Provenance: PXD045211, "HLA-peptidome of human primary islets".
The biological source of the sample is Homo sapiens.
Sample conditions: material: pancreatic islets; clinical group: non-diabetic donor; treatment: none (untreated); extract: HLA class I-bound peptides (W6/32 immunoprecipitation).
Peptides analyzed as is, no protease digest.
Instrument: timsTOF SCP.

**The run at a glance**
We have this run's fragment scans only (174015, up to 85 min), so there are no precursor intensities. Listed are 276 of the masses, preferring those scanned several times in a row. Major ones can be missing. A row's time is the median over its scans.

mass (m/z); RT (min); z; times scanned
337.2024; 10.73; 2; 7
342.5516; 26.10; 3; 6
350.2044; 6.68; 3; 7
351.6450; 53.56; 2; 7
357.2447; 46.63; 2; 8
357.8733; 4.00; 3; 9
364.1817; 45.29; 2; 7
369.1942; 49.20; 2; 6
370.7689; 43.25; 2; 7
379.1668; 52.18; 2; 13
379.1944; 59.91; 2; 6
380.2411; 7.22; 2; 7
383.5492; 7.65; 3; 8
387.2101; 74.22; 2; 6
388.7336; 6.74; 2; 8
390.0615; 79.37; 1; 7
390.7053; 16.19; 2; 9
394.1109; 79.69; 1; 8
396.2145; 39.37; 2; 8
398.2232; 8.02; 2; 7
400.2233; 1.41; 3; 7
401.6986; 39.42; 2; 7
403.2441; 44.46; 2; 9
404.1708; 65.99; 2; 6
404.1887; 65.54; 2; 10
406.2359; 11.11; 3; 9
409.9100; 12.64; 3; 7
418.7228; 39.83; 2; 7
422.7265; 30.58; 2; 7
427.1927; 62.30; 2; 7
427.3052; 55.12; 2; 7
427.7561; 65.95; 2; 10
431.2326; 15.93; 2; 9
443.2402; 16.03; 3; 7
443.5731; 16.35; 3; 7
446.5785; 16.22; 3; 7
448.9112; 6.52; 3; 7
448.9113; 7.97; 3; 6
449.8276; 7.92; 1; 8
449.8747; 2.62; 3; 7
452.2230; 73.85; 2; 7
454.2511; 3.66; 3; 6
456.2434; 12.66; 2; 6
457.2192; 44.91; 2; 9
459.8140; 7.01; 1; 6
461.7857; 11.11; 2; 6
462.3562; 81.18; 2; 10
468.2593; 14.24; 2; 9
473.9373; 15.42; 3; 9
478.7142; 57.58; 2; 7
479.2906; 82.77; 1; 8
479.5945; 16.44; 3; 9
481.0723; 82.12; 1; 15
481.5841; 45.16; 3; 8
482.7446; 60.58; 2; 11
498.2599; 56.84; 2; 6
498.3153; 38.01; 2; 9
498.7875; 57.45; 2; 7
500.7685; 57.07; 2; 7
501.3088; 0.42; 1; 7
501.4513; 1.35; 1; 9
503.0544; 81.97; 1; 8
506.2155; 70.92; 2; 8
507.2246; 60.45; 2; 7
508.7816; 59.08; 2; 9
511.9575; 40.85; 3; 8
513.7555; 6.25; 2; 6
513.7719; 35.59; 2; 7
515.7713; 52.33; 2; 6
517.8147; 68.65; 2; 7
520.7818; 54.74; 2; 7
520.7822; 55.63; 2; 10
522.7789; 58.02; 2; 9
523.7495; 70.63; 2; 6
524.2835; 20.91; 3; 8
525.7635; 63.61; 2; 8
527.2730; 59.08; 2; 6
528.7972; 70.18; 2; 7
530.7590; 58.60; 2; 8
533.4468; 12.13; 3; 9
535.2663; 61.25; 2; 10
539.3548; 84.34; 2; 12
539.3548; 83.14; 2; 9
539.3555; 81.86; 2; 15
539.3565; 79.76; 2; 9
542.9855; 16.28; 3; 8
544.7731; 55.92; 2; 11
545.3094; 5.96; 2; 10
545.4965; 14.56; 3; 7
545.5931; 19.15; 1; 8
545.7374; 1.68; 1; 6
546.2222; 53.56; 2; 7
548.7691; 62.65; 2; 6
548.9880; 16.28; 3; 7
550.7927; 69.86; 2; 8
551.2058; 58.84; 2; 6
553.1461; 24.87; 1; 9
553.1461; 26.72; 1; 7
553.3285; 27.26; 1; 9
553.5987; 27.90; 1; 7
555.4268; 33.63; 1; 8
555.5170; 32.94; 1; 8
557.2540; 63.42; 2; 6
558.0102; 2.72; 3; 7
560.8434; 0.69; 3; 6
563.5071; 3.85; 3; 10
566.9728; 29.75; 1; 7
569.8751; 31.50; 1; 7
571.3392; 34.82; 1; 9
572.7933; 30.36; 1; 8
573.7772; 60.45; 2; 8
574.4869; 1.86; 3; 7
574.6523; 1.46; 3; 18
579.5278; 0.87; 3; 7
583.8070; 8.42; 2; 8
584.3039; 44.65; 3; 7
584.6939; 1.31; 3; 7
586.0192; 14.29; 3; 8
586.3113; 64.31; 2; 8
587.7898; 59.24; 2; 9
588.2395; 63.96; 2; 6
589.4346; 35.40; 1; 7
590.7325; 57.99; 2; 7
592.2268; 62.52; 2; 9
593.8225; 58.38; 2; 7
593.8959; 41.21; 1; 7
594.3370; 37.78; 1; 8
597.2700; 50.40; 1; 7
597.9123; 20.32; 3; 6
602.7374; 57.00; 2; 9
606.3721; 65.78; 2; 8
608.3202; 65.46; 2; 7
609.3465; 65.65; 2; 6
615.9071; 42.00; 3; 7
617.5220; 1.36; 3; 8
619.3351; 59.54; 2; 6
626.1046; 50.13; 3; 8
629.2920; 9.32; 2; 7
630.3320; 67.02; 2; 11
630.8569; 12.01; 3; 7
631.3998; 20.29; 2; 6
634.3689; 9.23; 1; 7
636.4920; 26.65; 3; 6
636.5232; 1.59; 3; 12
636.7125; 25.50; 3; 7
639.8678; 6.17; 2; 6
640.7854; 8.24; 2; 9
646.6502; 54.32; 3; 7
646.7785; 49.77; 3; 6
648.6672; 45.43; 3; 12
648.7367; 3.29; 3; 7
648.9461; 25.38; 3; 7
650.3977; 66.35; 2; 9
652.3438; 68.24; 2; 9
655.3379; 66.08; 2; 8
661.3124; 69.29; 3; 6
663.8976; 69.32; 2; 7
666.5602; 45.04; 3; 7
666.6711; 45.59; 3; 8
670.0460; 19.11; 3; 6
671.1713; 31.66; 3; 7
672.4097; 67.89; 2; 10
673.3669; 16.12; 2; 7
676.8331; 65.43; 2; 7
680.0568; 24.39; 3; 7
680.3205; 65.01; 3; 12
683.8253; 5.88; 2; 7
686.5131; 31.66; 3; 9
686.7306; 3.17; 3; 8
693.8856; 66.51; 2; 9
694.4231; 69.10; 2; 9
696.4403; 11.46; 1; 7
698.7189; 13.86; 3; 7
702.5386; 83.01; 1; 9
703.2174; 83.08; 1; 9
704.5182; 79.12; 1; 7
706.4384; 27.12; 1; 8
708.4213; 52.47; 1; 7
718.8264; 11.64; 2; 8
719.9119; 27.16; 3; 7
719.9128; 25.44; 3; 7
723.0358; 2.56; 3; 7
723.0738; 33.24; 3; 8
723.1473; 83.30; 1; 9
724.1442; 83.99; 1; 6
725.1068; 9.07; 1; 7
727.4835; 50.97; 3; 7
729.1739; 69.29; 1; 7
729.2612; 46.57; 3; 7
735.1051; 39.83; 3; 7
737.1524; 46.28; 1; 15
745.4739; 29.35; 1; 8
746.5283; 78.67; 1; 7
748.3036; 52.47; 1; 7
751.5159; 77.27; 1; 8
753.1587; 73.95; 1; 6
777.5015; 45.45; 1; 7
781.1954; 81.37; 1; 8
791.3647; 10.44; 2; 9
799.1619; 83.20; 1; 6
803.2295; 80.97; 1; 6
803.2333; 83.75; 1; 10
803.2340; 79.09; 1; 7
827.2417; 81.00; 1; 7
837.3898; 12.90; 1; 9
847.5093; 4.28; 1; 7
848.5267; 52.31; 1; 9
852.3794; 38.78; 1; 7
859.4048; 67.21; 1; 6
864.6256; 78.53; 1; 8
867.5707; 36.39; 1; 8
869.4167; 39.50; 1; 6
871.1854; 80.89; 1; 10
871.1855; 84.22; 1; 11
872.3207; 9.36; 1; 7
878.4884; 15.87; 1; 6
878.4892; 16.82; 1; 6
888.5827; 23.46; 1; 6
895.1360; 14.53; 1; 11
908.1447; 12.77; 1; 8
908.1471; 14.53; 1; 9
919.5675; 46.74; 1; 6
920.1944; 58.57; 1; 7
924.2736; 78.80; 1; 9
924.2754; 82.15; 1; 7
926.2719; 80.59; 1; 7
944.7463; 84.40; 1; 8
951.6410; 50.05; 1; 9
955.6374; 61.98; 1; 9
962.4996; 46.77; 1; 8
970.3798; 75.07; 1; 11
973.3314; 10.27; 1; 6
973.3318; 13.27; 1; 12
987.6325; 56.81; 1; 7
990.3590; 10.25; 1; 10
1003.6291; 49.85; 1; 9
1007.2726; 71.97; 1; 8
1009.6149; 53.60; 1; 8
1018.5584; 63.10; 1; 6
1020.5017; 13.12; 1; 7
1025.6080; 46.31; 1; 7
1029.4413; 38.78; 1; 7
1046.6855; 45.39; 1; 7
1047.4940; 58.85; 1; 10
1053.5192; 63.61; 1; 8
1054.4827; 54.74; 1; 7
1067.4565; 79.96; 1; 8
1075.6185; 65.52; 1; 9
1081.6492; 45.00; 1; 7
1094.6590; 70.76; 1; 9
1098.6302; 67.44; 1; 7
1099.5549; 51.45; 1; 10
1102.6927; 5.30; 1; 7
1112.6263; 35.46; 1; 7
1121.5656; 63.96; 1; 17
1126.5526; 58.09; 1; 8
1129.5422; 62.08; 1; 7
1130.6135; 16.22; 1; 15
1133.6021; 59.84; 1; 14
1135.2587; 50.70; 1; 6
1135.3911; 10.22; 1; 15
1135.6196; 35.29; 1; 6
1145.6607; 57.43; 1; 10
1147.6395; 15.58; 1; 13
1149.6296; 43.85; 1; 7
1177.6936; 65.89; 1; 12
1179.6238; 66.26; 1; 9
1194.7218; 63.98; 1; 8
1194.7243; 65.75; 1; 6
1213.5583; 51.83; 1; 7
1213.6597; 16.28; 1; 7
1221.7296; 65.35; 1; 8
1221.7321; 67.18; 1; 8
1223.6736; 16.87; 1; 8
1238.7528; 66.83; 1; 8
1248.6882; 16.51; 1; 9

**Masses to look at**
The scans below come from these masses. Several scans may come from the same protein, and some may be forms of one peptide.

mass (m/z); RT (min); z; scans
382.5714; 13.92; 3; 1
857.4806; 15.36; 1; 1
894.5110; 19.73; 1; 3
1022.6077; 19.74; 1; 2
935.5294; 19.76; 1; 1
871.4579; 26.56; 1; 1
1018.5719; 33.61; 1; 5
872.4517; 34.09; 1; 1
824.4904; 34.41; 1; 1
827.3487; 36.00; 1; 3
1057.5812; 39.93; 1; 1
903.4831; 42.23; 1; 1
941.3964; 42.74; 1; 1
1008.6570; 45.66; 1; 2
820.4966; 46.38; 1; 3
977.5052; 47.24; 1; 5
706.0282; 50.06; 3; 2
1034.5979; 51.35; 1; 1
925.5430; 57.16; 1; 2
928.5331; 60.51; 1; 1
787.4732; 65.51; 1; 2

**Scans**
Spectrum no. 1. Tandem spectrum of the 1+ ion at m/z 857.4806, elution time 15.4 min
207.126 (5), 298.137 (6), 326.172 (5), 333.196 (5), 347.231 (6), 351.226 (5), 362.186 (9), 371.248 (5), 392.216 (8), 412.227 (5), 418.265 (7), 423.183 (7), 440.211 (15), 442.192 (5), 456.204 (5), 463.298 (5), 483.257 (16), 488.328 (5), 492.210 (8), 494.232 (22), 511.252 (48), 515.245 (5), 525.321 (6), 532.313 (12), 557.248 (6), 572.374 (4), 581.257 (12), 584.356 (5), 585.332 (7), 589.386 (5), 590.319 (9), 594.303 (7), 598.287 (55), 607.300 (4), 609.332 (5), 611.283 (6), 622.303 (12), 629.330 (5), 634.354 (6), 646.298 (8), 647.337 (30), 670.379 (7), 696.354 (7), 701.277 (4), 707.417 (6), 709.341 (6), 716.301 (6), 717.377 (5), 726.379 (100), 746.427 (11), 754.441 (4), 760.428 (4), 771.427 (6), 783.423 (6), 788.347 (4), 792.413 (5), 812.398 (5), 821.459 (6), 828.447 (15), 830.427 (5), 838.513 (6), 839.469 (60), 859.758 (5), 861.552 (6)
Fragment assignments: {"347.231": "y3 +SKL", "418.265": "y4 +A", "532.313": "y5 +N", "647.337": "y6 +D", "760.428": "y7 +L", "326.172": "b3 +PLD", "440.211": "b4 +N", "511.252": "b5 +A", "598.287": "b6 +S", "726.379": "b7 +K", "629.330": "y6-H2O", "423.183": "b4-NH3", "494.232": "b5-NH3", "581.257": "b6-NH3", "709.341": "b7-NH3", "483.257": "a5", "839.469": "parent-H2O"}
Call: PLDNASKL
P(correct): 99%

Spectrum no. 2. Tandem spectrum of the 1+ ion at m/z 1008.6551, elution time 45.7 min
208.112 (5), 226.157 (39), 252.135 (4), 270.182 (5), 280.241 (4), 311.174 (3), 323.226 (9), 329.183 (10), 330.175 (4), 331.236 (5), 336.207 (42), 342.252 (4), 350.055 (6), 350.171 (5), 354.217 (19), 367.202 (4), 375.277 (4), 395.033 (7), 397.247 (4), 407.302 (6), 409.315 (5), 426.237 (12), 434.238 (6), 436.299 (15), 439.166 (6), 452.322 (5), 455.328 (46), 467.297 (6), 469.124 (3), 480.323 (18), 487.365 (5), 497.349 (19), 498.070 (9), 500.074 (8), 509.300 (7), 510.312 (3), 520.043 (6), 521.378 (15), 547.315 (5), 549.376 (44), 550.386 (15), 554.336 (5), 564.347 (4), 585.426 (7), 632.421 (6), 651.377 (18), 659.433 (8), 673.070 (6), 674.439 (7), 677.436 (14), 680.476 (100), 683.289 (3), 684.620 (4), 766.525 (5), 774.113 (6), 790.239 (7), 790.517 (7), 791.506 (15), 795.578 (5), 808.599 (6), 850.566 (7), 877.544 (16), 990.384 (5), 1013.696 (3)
Fragment assignments: {"455.328": "y4", "680.476": "y6 +PK", "329.183": "b3 +SIQ", "426.237": "b4 +P", "554.336": "b5 +K", "651.377": "b6 +P", "877.544": "b8 +LL", "791.506": "y7-NH3", "354.217": "int(QPK)", "436.299": "int(PKPL)", "452.322": "int(KPLL)", "467.297": "int(IQPK)", "549.376": "int(PKPLL)", "550.386": "int(PKPLL) 13C"}
Call: SIQPKPLLL
P(correct): 99%

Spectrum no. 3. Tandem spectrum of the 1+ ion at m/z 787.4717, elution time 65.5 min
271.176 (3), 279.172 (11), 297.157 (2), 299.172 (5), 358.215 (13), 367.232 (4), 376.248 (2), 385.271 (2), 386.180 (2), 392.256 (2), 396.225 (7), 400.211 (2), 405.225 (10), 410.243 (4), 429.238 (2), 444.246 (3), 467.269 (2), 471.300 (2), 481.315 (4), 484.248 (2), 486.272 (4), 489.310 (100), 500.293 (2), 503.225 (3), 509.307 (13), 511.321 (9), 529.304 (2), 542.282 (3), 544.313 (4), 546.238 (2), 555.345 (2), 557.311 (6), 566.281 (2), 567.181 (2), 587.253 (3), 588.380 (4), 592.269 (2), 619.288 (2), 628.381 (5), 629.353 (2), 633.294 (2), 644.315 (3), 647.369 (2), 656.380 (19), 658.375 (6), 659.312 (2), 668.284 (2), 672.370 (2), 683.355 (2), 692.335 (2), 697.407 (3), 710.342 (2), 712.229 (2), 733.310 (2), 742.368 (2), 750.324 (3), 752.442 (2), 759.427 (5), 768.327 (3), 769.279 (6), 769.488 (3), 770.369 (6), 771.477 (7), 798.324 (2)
Fragment assignments: {"279.172": "y2 +FI", "392.256": "y3 +I", "489.310": "y4 +P", "588.380": "y5 +V", "299.172": "b4", "396.225": "b5 +P", "509.307": "b6 +I", "656.380": "b7 +F", "471.300": "y4-H2O", "271.176": "a4", "481.315": "a6", "628.381": "a7", "358.215": "int(PIF)"}
Call: AGAVPIFI
P(correct): 98%

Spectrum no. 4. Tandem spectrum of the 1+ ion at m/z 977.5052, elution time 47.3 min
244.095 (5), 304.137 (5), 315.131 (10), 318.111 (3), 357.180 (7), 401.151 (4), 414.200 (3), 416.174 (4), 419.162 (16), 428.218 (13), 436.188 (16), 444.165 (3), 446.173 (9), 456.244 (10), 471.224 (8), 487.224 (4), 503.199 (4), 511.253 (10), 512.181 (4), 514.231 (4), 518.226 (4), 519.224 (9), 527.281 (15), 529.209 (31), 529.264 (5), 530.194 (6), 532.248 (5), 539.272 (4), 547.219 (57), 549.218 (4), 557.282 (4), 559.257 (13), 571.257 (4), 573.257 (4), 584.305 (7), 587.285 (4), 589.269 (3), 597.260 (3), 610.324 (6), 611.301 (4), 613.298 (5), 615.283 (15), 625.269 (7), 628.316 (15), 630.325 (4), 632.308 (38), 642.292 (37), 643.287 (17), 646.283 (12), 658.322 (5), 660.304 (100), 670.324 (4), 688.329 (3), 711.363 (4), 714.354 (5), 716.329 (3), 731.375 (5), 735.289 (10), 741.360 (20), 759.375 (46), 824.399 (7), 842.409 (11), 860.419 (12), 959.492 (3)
Fragment assignments: {"304.137": "b3 +TMA", "419.162": "b4 +D", "547.219": "b5 +Q", "660.304": "b6 +I", "759.375": "b7 +V", "860.419": "b8 +T", "401.151": "b4-H2O", "529.209": "b5-H2O", "530.194": "b5-NH3", "642.292": "b6-H2O", "643.287": "b6-NH3", "741.360": "b7-H2O", "842.409": "b8-H2O", "519.224": "a5", "632.308": "a6", "731.375": "a7", "959.492": "parent-H2O", "244.095": "int(DQ)", "315.131": "int(ADQ)", "318.111": "int(MAD)", "357.180": "int(DQI)", "428.218": "int(ADQI)", "446.173": "int(MADQ)", "456.244": "int(DQIV)"}
Call: TMADQIVTV
P(correct): 99%

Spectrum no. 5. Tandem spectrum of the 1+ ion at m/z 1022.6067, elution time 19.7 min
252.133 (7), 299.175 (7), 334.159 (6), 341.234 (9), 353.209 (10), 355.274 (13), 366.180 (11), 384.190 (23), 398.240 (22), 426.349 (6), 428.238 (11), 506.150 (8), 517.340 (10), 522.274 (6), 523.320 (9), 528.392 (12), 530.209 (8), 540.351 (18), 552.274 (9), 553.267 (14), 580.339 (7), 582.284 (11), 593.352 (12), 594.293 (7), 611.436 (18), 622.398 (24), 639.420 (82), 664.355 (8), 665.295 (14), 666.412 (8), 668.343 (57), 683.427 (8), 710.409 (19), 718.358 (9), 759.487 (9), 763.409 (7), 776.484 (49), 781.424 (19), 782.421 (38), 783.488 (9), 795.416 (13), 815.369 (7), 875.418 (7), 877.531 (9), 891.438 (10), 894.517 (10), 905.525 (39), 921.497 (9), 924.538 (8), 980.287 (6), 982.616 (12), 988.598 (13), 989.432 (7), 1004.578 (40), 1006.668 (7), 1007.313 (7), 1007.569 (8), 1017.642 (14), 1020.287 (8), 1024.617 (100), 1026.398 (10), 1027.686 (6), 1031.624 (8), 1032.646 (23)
Fragment assignments: {"384.190": "y3 +HEV", "668.343": "y6 +GQV", "781.424": "y7 +I", "894.517": "y8 +L", "355.274": "b3 +KLI", "540.351": "b5 +GQ", "639.420": "b6 +V", "776.484": "b7 +H", "905.525": "b8 +E", "366.180": "y3-H2O", "594.293": "y5-NH3", "763.409": "y7-H2O", "523.320": "b5-NH3", "622.398": "b6-NH3", "611.436": "a6", "877.531": "a8", "1004.578": "parent-H2O", "299.175": "int(IGQ)", "398.240": "int(IGQV)"}
Call: KLIGQVHEV
P(correct): 99%

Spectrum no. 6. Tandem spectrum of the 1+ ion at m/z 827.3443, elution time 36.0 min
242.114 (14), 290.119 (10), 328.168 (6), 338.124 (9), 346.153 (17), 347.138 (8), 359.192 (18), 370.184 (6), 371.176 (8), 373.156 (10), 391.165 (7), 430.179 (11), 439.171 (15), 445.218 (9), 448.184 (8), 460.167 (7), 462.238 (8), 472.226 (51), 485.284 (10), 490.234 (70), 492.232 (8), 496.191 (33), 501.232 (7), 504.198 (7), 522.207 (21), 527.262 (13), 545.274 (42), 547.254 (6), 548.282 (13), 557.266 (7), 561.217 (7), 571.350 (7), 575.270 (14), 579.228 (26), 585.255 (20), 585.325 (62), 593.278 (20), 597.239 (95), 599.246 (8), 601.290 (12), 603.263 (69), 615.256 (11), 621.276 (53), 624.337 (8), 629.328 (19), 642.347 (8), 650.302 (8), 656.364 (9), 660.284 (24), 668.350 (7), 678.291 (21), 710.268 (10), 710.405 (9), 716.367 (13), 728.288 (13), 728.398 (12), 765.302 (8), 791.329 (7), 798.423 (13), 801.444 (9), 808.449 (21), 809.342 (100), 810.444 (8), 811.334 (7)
Fragment assignments: {"338.124": "y3 +MGM", "439.171": "y4 +T", "496.191": "y5 +G", "597.239": "y6 +T", "728.288": "y7 +M", "490.234": "b5", "621.276": "b6 +M", "678.291": "b7 +G", "579.228": "y6-H2O", "710.268": "y7-H2O", "371.176": "b4-H2O", "472.226": "b5-H2O", "603.263": "b6-H2O", "660.284": "b7-H2O", "462.238": "a5", "593.278": "a6", "650.302": "a7", "809.342": "parent-H2O", "290.119": "int(MTG)", "347.138": "int(GTMG)", "391.165": "int(MTGT)"}
Call: VMTGTMGM
P(correct): 98%

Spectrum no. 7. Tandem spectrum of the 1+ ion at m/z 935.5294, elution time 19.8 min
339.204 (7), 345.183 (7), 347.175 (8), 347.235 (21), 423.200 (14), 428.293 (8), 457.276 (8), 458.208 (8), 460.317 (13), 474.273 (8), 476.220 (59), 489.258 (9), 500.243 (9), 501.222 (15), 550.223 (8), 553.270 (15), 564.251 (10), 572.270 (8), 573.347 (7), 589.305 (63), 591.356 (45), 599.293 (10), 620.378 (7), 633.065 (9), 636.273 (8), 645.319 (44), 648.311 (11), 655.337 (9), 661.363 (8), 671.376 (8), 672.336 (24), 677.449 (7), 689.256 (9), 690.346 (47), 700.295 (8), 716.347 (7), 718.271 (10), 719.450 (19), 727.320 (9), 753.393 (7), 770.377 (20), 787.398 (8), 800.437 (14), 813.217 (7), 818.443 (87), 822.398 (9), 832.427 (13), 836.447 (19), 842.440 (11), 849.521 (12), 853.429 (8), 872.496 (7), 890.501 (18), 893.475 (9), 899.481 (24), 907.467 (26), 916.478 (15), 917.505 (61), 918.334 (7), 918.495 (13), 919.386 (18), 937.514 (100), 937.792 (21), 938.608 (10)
Fragment assignments: {"347.235": "y3 +TKV", "460.317": "y4 +I", "591.356": "y5 +M", "719.450": "y6 +K", "345.183": "b3 +SEK", "476.220": "b4 +M", "589.305": "b5 +I", "690.346": "b6 +T", "818.443": "b7 +K", "573.347": "y5-H2O", "458.208": "b4-H2O", "572.270": "b5-NH3", "672.336": "b6-H2O", "800.437": "b7-H2O", "917.505": "parent-H2O", "918.495": "parent-NH3", "474.273": "int(KMIT)"}
Call: SEKMITKV
P(correct): 99%

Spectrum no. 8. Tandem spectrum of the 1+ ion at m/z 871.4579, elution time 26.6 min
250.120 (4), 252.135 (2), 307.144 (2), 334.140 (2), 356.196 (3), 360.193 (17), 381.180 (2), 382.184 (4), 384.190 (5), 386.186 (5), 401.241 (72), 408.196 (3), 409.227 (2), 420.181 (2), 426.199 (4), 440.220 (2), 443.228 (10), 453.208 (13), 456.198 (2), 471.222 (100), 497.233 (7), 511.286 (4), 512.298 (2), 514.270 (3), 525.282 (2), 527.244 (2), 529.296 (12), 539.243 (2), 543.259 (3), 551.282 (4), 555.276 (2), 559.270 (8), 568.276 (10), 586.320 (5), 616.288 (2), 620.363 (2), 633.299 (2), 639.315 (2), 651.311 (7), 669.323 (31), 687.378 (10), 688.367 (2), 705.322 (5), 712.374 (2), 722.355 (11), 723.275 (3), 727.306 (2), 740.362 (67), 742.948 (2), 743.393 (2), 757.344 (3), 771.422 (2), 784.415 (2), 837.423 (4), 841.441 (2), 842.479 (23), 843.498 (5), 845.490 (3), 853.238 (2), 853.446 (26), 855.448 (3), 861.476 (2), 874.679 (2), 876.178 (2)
Fragment assignments: {"401.241": "y4", "529.296": "y5 +Q", "586.320": "y6 +G", "687.378": "y7 +T", "784.415": "y8 +P", "471.222": "b5", "568.276": "b6 +P", "669.323": "b7 +T", "740.362": "b8 +A", "511.286": "y5-H2O", "453.208": "b5-H2O", "651.311": "b7-H2O", "722.355": "b8-H2O", "443.228": "a5", "712.374": "a8", "853.446": "parent-H2O", "384.190": "int(PTGQ)", "512.298": "y5-H2O 13C"}
Call: SPTGQPTAL
P(correct): 98%

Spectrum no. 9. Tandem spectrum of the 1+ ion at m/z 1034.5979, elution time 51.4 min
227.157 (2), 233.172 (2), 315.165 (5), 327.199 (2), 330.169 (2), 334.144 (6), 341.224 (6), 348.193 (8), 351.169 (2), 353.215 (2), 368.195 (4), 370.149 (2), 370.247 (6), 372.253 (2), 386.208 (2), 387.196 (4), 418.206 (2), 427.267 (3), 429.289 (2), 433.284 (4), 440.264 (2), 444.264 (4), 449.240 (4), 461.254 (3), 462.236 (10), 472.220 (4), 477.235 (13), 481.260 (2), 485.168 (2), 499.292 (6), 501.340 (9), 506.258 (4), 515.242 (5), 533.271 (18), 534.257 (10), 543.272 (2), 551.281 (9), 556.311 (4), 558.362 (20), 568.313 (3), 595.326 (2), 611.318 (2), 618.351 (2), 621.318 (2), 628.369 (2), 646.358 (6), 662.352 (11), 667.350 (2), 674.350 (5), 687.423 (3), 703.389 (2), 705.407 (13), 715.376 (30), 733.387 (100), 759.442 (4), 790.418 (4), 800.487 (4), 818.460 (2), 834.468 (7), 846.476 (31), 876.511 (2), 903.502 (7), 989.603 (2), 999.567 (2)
Fragment assignments: {"501.340": "y5", "558.362": "y6 +G", "834.468": "y8 +FE", "348.193": "b3 +SLF", "477.235": "b4 +E", "534.257": "b5 +G", "662.352": "b6 +K", "733.387": "b7 +A", "846.476": "b8 +L", "903.502": "b9 +G", "715.376": "b7-H2O", "449.240": "a4", "506.258": "a5", "315.165": "int(EGK)", "334.144": "int(FEG)", "370.247": "int(GKAL)", "386.208": "int(EGKA)", "462.236": "int(FEGK)"}
Call: SLFEGKALGL
P(correct): 99%

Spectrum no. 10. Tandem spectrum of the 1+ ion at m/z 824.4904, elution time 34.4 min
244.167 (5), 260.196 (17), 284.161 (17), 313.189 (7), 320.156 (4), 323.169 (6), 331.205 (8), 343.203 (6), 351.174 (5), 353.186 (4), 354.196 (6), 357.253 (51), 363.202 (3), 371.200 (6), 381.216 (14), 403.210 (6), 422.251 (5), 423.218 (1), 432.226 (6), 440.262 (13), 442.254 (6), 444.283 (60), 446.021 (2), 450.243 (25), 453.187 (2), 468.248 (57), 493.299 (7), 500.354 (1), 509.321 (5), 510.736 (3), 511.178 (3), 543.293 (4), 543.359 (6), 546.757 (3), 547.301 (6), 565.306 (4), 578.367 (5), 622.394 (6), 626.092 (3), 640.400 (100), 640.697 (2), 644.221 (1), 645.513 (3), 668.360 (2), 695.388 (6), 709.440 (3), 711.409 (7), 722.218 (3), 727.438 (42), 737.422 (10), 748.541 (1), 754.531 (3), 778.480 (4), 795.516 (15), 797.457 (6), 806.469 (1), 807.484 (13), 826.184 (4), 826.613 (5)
Fragment assignments: {"260.196": "y2 +KL", "357.253": "y3 +P", "444.283": "y4 +S", "543.359": "y5 +V", "640.400": "y6 +P", "727.438": "y7 +S", "381.216": "b4", "468.248": "b5 +S", "565.306": "b6 +P", "622.394": "y6-H2O", "709.440": "y7-H2O", "363.202": "b4-H2O", "450.243": "b5-H2O", "547.301": "b6-H2O", "806.469": "parent-H2O", "807.484": "parent-NH3", "284.161": "int(SPV)", "313.189": "int(SPK)", "371.200": "int(SPVS)"}
Call: PSPVSPKL
P(correct): 99%

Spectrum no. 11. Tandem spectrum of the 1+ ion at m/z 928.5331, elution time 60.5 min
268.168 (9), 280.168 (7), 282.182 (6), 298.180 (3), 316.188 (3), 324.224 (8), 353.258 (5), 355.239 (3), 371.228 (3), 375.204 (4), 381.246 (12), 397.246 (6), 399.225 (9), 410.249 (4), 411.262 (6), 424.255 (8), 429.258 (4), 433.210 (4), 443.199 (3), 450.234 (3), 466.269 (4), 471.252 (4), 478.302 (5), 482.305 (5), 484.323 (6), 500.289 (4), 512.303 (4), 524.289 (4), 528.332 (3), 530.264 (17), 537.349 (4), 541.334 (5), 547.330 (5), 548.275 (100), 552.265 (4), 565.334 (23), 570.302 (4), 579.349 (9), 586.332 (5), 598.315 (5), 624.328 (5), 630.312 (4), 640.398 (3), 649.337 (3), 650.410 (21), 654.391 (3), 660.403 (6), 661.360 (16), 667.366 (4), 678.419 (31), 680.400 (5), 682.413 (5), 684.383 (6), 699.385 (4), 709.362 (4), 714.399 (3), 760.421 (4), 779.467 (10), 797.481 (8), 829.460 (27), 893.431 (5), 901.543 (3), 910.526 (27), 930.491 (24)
Fragment assignments: {"548.275": "y5", "661.360": "y6 +L", "268.168": "b3 +VPA", "381.246": "b4 +L", "478.302": "b5 +P", "565.334": "b6 +S", "678.419": "b7 +L", "779.467": "b8 +T", "433.210": "y4-H2O", "530.264": "y5-H2O", "547.330": "b6-H2O", "660.403": "b7-H2O", "353.258": "a4", "280.168": "int(LPS-H2O)", "282.182": "int(PAL)", "298.180": "int(LPS)", "399.225": "int(PSLT)", "411.262": "int(LPSL)", "466.269": "int(PALPS)", "579.349": "int(PALPSL)"}
Call: VPALPSLTM
P(correct): 99%

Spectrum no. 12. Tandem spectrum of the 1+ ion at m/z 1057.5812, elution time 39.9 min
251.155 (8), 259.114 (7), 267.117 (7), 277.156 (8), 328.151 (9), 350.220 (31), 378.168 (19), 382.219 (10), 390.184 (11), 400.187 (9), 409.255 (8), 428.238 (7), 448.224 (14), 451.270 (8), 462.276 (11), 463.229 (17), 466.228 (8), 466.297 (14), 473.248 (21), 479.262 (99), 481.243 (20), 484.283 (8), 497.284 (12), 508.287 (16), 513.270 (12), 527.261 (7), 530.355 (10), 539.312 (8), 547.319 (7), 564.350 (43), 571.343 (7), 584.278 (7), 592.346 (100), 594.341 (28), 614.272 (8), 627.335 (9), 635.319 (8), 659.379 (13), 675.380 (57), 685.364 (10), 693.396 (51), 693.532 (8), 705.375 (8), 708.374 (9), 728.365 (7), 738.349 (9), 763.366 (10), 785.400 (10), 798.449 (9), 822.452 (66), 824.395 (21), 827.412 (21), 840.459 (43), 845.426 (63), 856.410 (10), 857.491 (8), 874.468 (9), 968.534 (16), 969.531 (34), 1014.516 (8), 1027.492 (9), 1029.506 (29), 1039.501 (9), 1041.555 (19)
Fragment assignments: {"466.228": "y4", "708.374": "y6 +EL", "845.426": "y7 +H", "350.220": "b3 +VLH", "479.262": "b4 +E", "592.346": "b5 +L", "693.396": "b6 +T", "840.459": "b7 +F", "968.534": "b8 +Q", "448.224": "y4-H2O", "827.412": "y7-H2O", "675.380": "b6-H2O", "822.452": "b7-H2O", "451.270": "a4", "564.350": "a5", "251.155": "int(LH)", "481.243": "int(HELT)"}
Call: VLHELTFQA
P(correct): 99%

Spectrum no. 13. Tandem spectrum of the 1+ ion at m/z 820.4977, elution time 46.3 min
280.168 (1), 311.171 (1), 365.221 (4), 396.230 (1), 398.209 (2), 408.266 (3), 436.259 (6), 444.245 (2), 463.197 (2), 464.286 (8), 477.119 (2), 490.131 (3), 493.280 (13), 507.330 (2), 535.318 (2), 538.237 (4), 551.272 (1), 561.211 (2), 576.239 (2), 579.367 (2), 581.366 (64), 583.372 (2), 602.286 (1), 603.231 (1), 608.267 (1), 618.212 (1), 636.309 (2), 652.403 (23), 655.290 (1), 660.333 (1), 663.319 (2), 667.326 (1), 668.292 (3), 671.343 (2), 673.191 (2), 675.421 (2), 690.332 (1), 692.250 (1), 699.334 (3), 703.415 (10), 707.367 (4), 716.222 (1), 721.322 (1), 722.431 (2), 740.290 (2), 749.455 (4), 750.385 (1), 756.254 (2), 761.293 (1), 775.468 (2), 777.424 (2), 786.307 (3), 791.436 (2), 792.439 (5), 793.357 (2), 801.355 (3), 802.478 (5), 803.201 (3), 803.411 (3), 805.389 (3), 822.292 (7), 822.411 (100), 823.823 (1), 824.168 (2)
Fragment assignments: {"581.366": "y6", "652.403": "y7 +A", "749.455": "y8 +P", "436.259": "b5", "493.280": "b6 +G", "703.415": "b8 +PL", "408.266": "a5", "675.421": "a8", "802.478": "parent-H2O", "365.221": "int(PAPV)", "464.286": "int(PVGPL)"}
Call: APAPVGPLV
P(correct): 99%

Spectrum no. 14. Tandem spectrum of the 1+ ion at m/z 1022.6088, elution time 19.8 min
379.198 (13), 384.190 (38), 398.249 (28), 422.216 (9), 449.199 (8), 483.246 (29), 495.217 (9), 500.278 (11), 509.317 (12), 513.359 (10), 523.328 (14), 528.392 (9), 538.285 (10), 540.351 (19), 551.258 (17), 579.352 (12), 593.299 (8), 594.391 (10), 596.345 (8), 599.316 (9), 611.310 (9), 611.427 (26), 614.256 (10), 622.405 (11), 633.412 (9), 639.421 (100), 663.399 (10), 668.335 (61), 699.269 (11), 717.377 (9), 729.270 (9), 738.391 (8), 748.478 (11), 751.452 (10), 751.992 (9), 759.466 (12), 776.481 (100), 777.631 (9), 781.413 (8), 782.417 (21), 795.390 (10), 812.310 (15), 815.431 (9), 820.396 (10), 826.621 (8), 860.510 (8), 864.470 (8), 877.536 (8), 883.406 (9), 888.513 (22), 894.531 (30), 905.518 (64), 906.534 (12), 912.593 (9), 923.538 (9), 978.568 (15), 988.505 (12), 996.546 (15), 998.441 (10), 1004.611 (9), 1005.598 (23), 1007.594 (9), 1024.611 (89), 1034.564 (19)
The same precursor as scan 5 and at about the same time. The peaks in common include scan 5's b5, b6, b7, b8, y3, y6, y7 and y8.
Fragment assignments: {"384.190": "y3 +HEV", "483.246": "y4 +V", "611.310": "y5 +Q", "668.335": "y6 +G", "781.413": "y7 +I", "894.531": "y8 +L", "540.351": "b5", "639.421": "b6 +V", "776.481": "b7 +H", "905.518": "b8 +E", "593.299": "y5-H2O", "523.328": "b5-NH3", "622.405": "b6-NH3", "759.466": "b7-NH3", "888.513": "b8-NH3", "611.427": "a6", "748.478": "a7", "877.536": "a8", "1004.611": "parent-H2O", "1005.598": "parent-NH3", "422.216": "int(GQVH)", "906.534": "b8 13C"}
Call: KLIGQVHEV
P(correct): 99%

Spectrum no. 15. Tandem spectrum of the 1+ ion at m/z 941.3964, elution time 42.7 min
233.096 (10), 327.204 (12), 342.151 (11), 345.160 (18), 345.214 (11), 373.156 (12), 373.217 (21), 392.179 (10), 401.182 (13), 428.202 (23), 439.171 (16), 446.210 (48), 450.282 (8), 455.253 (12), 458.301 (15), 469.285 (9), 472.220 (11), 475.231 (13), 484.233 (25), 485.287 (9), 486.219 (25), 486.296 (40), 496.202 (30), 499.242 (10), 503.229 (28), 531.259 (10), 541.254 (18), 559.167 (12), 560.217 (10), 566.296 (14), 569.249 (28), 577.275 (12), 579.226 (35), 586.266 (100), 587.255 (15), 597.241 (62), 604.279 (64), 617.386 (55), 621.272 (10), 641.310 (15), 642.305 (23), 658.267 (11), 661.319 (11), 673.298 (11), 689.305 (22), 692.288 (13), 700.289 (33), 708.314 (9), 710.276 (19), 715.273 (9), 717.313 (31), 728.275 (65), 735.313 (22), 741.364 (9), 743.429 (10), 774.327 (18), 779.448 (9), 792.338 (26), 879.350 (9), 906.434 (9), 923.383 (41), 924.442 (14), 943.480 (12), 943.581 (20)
Compared with scan 6, this peptide measures about 114.05 Da heavier. Recurring here: that scan's y4, y5, y6 and y7. Moved by the same mass: scan 6's b5 to 604.279 (b6 here), b6 to 735.313 (b7 here), b7 to 792.338 (b8 here).
Fragment assignments: {"439.171": "y4", "496.202": "y5 +G", "597.241": "y6 +T", "728.275": "y7 +M", "345.160": "b3 +NVM", "446.210": "b4 +T", "503.229": "b5 +G", "604.279": "b6 +T", "735.313": "b7 +M", "792.338": "b8 +G", "579.226": "y6-H2O", "710.276": "y7-H2O", "428.202": "b4-H2O", "586.266": "b6-H2O", "587.255": "b6-NH3", "717.313": "b7-H2O", "774.327": "b8-H2O", "475.231": "a5", "923.383": "parent-H2O", "233.096": "int(MT)"}
Call: NVMTGTMGM
P(correct): 99%

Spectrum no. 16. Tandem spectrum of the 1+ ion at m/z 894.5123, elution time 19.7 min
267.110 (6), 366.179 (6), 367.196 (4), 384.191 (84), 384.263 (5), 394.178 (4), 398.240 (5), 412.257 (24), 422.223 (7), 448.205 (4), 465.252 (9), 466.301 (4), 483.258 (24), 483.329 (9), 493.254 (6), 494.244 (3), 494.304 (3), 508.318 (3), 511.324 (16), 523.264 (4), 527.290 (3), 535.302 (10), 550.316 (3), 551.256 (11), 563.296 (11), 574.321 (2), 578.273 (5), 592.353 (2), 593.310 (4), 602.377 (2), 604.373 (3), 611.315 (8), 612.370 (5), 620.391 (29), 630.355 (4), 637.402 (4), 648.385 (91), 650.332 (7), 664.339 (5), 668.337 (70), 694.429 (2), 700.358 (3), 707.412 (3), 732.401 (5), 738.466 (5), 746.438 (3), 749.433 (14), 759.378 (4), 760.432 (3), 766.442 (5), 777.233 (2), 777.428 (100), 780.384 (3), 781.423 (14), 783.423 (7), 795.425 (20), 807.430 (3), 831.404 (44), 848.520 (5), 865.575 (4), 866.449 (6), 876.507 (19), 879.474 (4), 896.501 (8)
Against scan 5, the neutral mass is about 128.09 Da lighter. The peaks in common include that scan's y3, y6 and y7. Shifted by that mass: that scan's b5 to 412.257 (b4 here), b6 to 511.324 (b5 here), b7 to 648.385 (b6 here), b8 to 777.428 (b7 here).
Fragment assignments: {"384.191": "y3 +HEV", "483.258": "y4 +V", "611.315": "y5 +Q", "668.337": "y6 +G", "781.423": "y7 +I", "412.257": "b4", "511.324": "b5 +V", "648.385": "b6 +H", "777.428": "b7 +E", "366.179": "y3-H2O", "465.252": "y4-H2O", "593.310": "y5-H2O", "650.332": "y6-H2O", "494.304": "b5-NH3", "384.263": "a4", "483.329": "a5", "620.391": "a6", "749.433": "a7", "267.110": "int(HE)", "398.240": "int(IGQV)", "422.223": "int(GQVH)", "494.244": "int(QVHE)"}
Call: LIGQVHEV
P(correct): 99%

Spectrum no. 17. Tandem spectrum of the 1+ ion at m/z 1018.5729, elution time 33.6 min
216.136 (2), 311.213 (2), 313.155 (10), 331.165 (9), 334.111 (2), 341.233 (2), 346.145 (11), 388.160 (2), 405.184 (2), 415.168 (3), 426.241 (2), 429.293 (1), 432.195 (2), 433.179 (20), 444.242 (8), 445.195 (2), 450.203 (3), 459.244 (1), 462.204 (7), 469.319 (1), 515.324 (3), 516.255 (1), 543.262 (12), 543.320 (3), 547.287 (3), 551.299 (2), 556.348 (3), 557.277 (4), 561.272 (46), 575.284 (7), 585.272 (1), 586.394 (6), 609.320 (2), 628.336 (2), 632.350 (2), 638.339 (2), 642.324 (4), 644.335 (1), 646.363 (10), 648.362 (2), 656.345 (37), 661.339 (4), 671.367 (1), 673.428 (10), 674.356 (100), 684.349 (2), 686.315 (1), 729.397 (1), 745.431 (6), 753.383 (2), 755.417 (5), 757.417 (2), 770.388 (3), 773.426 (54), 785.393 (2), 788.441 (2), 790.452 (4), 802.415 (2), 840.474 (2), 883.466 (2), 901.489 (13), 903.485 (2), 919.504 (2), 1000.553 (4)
Fragment assignments: {"586.394": "y5", "673.428": "y6 +S", "919.504": "y8 +MD", "346.145": "b3 +VMD", "433.179": "b4 +S", "561.272": "b5 +K", "674.356": "b6 +I", "773.426": "b7 +V", "901.489": "b8 +Q", "415.168": "b4-H2O", "543.262": "b5-H2O", "656.345": "b6-H2O", "755.417": "b7-H2O", "883.466": "b8-H2O", "405.184": "a4", "646.363": "a6", "745.431": "a7", "1000.553": "parent-H2O", "216.136": "int(SK)", "313.155": "int(DSK-H2O)", "331.165": "int(DSK)", "334.111": "int(MDS)", "444.242": "int(DSKI)", "462.204": "int(MDSK)", "469.319": "int(KIVQ)"}
Call: VMDSKIVQV
P(correct): 99%

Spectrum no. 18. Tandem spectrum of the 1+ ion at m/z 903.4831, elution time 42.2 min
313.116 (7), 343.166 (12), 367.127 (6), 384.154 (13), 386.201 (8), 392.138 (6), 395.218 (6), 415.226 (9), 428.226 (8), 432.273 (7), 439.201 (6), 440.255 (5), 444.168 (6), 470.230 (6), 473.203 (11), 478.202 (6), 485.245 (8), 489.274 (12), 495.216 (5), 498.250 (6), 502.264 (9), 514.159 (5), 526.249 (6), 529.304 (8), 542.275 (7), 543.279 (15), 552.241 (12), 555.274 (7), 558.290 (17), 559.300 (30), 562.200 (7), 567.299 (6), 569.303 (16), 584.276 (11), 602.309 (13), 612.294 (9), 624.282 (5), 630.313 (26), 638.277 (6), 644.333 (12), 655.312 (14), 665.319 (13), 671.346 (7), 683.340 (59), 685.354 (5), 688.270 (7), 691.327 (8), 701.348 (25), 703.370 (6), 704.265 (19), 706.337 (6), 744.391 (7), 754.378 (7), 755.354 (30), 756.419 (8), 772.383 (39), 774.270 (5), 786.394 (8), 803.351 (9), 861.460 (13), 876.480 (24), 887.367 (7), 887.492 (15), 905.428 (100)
Fragment assignments: {"489.274": "y5", "703.370": "y7 +VD", "415.226": "b4", "543.279": "b5 +Q", "630.313": "b6 +S", "701.348": "b7 +A", "772.383": "b8 +A", "685.354": "y7-H2O", "526.249": "b5-NH3", "612.294": "b6-H2O", "683.340": "b7-H2O", "754.378": "b8-H2O", "755.354": "b8-NH3", "602.309": "a6", "744.391": "a8", "343.166": "int(VDQ)"}
Call: SLVDQSAAL
P(correct): 99%

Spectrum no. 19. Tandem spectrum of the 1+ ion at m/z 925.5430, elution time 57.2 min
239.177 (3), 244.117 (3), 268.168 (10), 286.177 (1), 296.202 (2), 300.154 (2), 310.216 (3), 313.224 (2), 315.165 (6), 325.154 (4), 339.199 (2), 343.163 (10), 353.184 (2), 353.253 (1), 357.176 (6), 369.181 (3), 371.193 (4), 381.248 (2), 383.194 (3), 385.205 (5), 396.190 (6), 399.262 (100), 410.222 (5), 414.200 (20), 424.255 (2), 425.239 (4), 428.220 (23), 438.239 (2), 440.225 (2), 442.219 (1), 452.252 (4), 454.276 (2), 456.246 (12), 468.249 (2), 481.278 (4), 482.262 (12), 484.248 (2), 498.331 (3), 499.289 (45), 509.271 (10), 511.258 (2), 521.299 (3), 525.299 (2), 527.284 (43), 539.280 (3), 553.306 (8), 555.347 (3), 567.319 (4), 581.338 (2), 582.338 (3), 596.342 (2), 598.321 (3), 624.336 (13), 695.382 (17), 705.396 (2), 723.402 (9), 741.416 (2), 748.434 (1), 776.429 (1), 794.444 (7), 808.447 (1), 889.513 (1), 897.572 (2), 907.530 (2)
Fragment assignments: {"399.262": "y4", "498.331": "y5 +V", "555.347": "y6 +G", "741.416": "y8 +AD", "371.193": "b4", "428.220": "b5 +G", "527.284": "b6 +V", "624.336": "b7 +P", "723.402": "b8 +V", "794.444": "b9 +A", "381.248": "y4-H2O", "509.271": "b6-H2O", "705.396": "b8-H2O", "776.429": "b9-H2O", "499.289": "a6", "596.342": "a7", "907.530": "parent-H2O", "268.168": "int(PVA)", "296.202": "int(VPV)", "300.154": "int(LAD)", "343.163": "int(ADGV)", "357.176": "int(LADG)", "369.181": "int(DGVP)"}
Call: ALADGVPVAL
P(correct): 98%

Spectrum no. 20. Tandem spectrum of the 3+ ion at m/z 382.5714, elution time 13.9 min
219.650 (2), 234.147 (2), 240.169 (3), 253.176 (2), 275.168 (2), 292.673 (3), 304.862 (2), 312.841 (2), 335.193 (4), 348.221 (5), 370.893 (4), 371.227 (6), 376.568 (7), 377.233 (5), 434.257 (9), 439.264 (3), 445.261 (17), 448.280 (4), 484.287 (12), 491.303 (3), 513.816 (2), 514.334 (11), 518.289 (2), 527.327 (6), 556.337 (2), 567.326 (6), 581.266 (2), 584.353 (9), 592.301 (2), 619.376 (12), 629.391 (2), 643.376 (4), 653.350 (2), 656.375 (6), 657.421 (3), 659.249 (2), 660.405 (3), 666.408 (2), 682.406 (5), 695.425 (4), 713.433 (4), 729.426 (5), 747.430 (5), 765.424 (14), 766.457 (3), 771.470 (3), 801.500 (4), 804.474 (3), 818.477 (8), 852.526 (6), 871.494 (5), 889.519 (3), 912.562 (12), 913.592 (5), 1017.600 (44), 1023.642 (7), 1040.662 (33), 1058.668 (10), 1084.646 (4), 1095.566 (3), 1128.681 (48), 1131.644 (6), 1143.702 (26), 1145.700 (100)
Fragment assignments: {"234.147": "y2 +KS", "335.193": "y3 +T", "434.257": "y4 +V", "619.376": "y6 +GK", "747.430": "y8 +GA", "818.477": "y9 +A", "889.519": "y10 +A", "445.261": "y10++", "1017.600": "y11 +K", "527.327": "b6", "584.353": "b7 +G", "292.673": "b7++", "912.562": "b10 +KVT", "1040.662": "b11 +K", "729.426": "y8-H2O", "871.494": "y10-H2O", "240.169": "b2-NH3", "439.264": "b5-NH3", "219.650": "b5-H2O++", "567.326": "b7-NH3", "695.425": "b8-NH3", "348.221": "b8-NH3++", "448.280": "b10-NH3++", "1023.642": "b11-NH3", "376.568": "parent-H2O+++", "1145.700": "parent"}
Call: KKAAGAGKVTKS
P(correct): 99%

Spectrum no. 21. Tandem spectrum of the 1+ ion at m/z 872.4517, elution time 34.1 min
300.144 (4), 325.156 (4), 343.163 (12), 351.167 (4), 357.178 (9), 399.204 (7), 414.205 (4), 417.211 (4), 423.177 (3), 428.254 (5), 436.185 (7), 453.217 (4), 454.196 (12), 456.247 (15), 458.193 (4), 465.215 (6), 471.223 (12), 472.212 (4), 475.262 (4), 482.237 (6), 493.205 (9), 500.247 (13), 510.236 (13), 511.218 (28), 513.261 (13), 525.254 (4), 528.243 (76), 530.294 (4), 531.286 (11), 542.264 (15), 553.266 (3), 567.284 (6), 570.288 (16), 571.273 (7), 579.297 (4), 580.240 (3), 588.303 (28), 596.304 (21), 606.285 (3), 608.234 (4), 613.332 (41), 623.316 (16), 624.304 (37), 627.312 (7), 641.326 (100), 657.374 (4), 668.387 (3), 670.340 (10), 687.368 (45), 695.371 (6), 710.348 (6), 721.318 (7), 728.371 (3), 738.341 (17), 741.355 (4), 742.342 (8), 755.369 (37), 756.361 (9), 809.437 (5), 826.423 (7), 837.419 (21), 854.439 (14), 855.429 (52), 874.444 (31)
Fragment assignments: {"531.286": "y5", "588.303": "y6 +G", "687.368": "y7 +V", "399.204": "b5", "528.243": "b6 +E", "641.326": "b7 +I", "755.369": "b8 +N", "456.247": "y4-H2O", "513.261": "y5-H2O", "570.288": "y6-H2O", "571.273": "y6-NH3", "670.340": "y7-NH3", "325.156": "b4-NH3", "510.236": "b6-H2O", "511.218": "b6-NH3", "623.316": "b7-H2O", "624.304": "b7-NH3", "738.341": "b8-NH3", "500.247": "a6", "613.332": "a7", "854.439": "parent-H2O", "855.429": "parent-NH3", "343.163": "int(VGGE)", "357.178": "int(EIN)", "414.205": "int(GEIN)", "756.361": "b8 13C"}
Call: GQVGGEINV
P(correct): 99%

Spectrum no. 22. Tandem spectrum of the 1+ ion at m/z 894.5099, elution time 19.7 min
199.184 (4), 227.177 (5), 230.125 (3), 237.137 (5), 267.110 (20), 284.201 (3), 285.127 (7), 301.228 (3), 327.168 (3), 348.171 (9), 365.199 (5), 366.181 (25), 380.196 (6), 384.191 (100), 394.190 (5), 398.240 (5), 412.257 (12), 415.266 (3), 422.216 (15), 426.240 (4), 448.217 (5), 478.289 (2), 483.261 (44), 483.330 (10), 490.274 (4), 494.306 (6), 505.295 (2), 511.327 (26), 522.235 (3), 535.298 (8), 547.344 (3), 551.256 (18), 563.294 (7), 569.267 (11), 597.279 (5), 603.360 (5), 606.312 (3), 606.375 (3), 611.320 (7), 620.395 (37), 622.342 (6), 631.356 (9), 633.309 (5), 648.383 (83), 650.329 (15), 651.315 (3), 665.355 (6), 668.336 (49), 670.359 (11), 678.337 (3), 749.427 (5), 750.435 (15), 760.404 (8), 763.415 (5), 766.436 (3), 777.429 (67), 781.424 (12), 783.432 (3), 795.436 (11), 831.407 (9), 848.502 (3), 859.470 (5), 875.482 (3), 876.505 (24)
Same precursor as scan 16 and at about the same time. Recurring here: scan 16's b5, b6, b7, y3, y4, y5, y6 and y7.
Fragment assignments: {"384.191": "y3 +HEV", "483.261": "y4 +V", "611.320": "y5 +Q", "668.336": "y6 +G", "781.424": "y7 +I", "227.177": "b2 +LI", "284.201": "b3 +G", "412.257": "b4 +Q", "511.327": "b5 +V", "648.383": "b6 +H", "777.429": "b7 +E", "366.181": "y3-H2O", "650.329": "y6-H2O", "651.315": "y6-NH3", "763.415": "y7-H2O", "494.306": "b5-NH3", "631.356": "b6-NH3", "760.404": "b7-NH3", "199.184": "a2", "483.330": "a5", "620.395": "a6", "749.427": "a7", "876.505": "parent-H2O", "237.137": "int(VH)", "267.110": "int(HE)", "365.199": "int(QVH)", "398.240": "int(IGQV)", "422.216": "int(GQVH)"}
Call: LIGQVHEV
P(correct): 99%

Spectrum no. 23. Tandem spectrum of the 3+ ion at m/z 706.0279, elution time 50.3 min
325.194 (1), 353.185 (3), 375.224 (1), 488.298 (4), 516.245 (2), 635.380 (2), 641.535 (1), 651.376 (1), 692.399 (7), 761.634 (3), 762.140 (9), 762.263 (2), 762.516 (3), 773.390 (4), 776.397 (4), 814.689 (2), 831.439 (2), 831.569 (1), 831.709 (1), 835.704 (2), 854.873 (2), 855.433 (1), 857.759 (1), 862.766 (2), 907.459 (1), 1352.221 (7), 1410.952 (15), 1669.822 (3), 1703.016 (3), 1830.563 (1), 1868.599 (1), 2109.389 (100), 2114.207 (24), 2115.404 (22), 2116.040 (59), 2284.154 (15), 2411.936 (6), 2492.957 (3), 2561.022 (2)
Fragment assignments: -
Call: none found

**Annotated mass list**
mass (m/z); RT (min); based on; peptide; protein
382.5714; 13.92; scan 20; KKAAGAGKVTKS; EEF1A1 (or a close relative)
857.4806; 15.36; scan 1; PLDNASKL; STXBP3
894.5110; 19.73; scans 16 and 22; LIGQVHEV; FRY
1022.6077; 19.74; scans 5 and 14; KLIGQVHEV; FRY
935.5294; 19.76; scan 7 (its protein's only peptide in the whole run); SEKMITKV; PHYH (rests on one peptide)
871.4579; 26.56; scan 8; SPTGQPTAL; DAB2
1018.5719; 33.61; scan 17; VMDSKIVQV; KPNA1 (or a close relative)
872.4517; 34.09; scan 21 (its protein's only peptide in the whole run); GQVGGEINV; KRT17 (or a close relative), a contaminant (rests on one peptide)
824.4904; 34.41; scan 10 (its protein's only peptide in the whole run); PSPVSPKL; AFF4 (rests on one peptide)
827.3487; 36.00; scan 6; VMTGTMGM; CLINT1
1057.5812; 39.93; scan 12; VLHELTFQA; STXBP3 (or a close relative)
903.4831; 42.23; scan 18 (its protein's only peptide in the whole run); SLVDQSAAL; SIKE1 (rests on one peptide)
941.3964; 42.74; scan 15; NVMTGTMGM; CLINT1
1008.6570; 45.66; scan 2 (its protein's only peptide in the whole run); SIQPKPLLL; ATF6 (rests on one peptide)
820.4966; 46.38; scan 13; APAPVGPLV; DAB2
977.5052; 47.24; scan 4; TMADQIVTV; STXBP3
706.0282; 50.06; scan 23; unknown; -
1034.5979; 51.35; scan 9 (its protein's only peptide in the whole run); SLFEGKALGL; ACTR8 (rests on one peptide)
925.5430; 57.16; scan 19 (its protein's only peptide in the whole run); ALADGVPVAL; AP5B1 (rests on one peptide)
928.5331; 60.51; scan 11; VPALPSLTM; RAF1
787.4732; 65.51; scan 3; AGAVPIFI; KPNA1 (or a close relative)

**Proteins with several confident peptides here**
- Scans 1, 4 and 12: 3 peptides of Syntaxin-binding protein 3 (STXBP3, O00186). These scans cover residues 176-184, 200-207 and 248-256 of its 592 residues. 1 of the peptides could also come from a close relative.
- Scans 3 and 17: 2 peptides of Importin subunit alpha-5 (KPNA1, P52294). These scans cover residues 168-175 and 434-442 of its 538 residues. Each could also come from a close relative.
- Scans 5, 14, 16 and 22: 2 peptides of Protein furry homolog (FRY, Q5TBA9). These scans cover residues 2847-2855 of its 3013 residues.
- Scans 6 and 15: 2 peptides of Clathrin interactor 1 (CLINT1, Q14677). These scans cover residues 555-563 of its 625 residues.
- Scans 8 and 13: 2 peptides of Disabled homolog 2 (DAB2, P98082). These scans cover residues 471-479 and 491-499 of its 770 residues.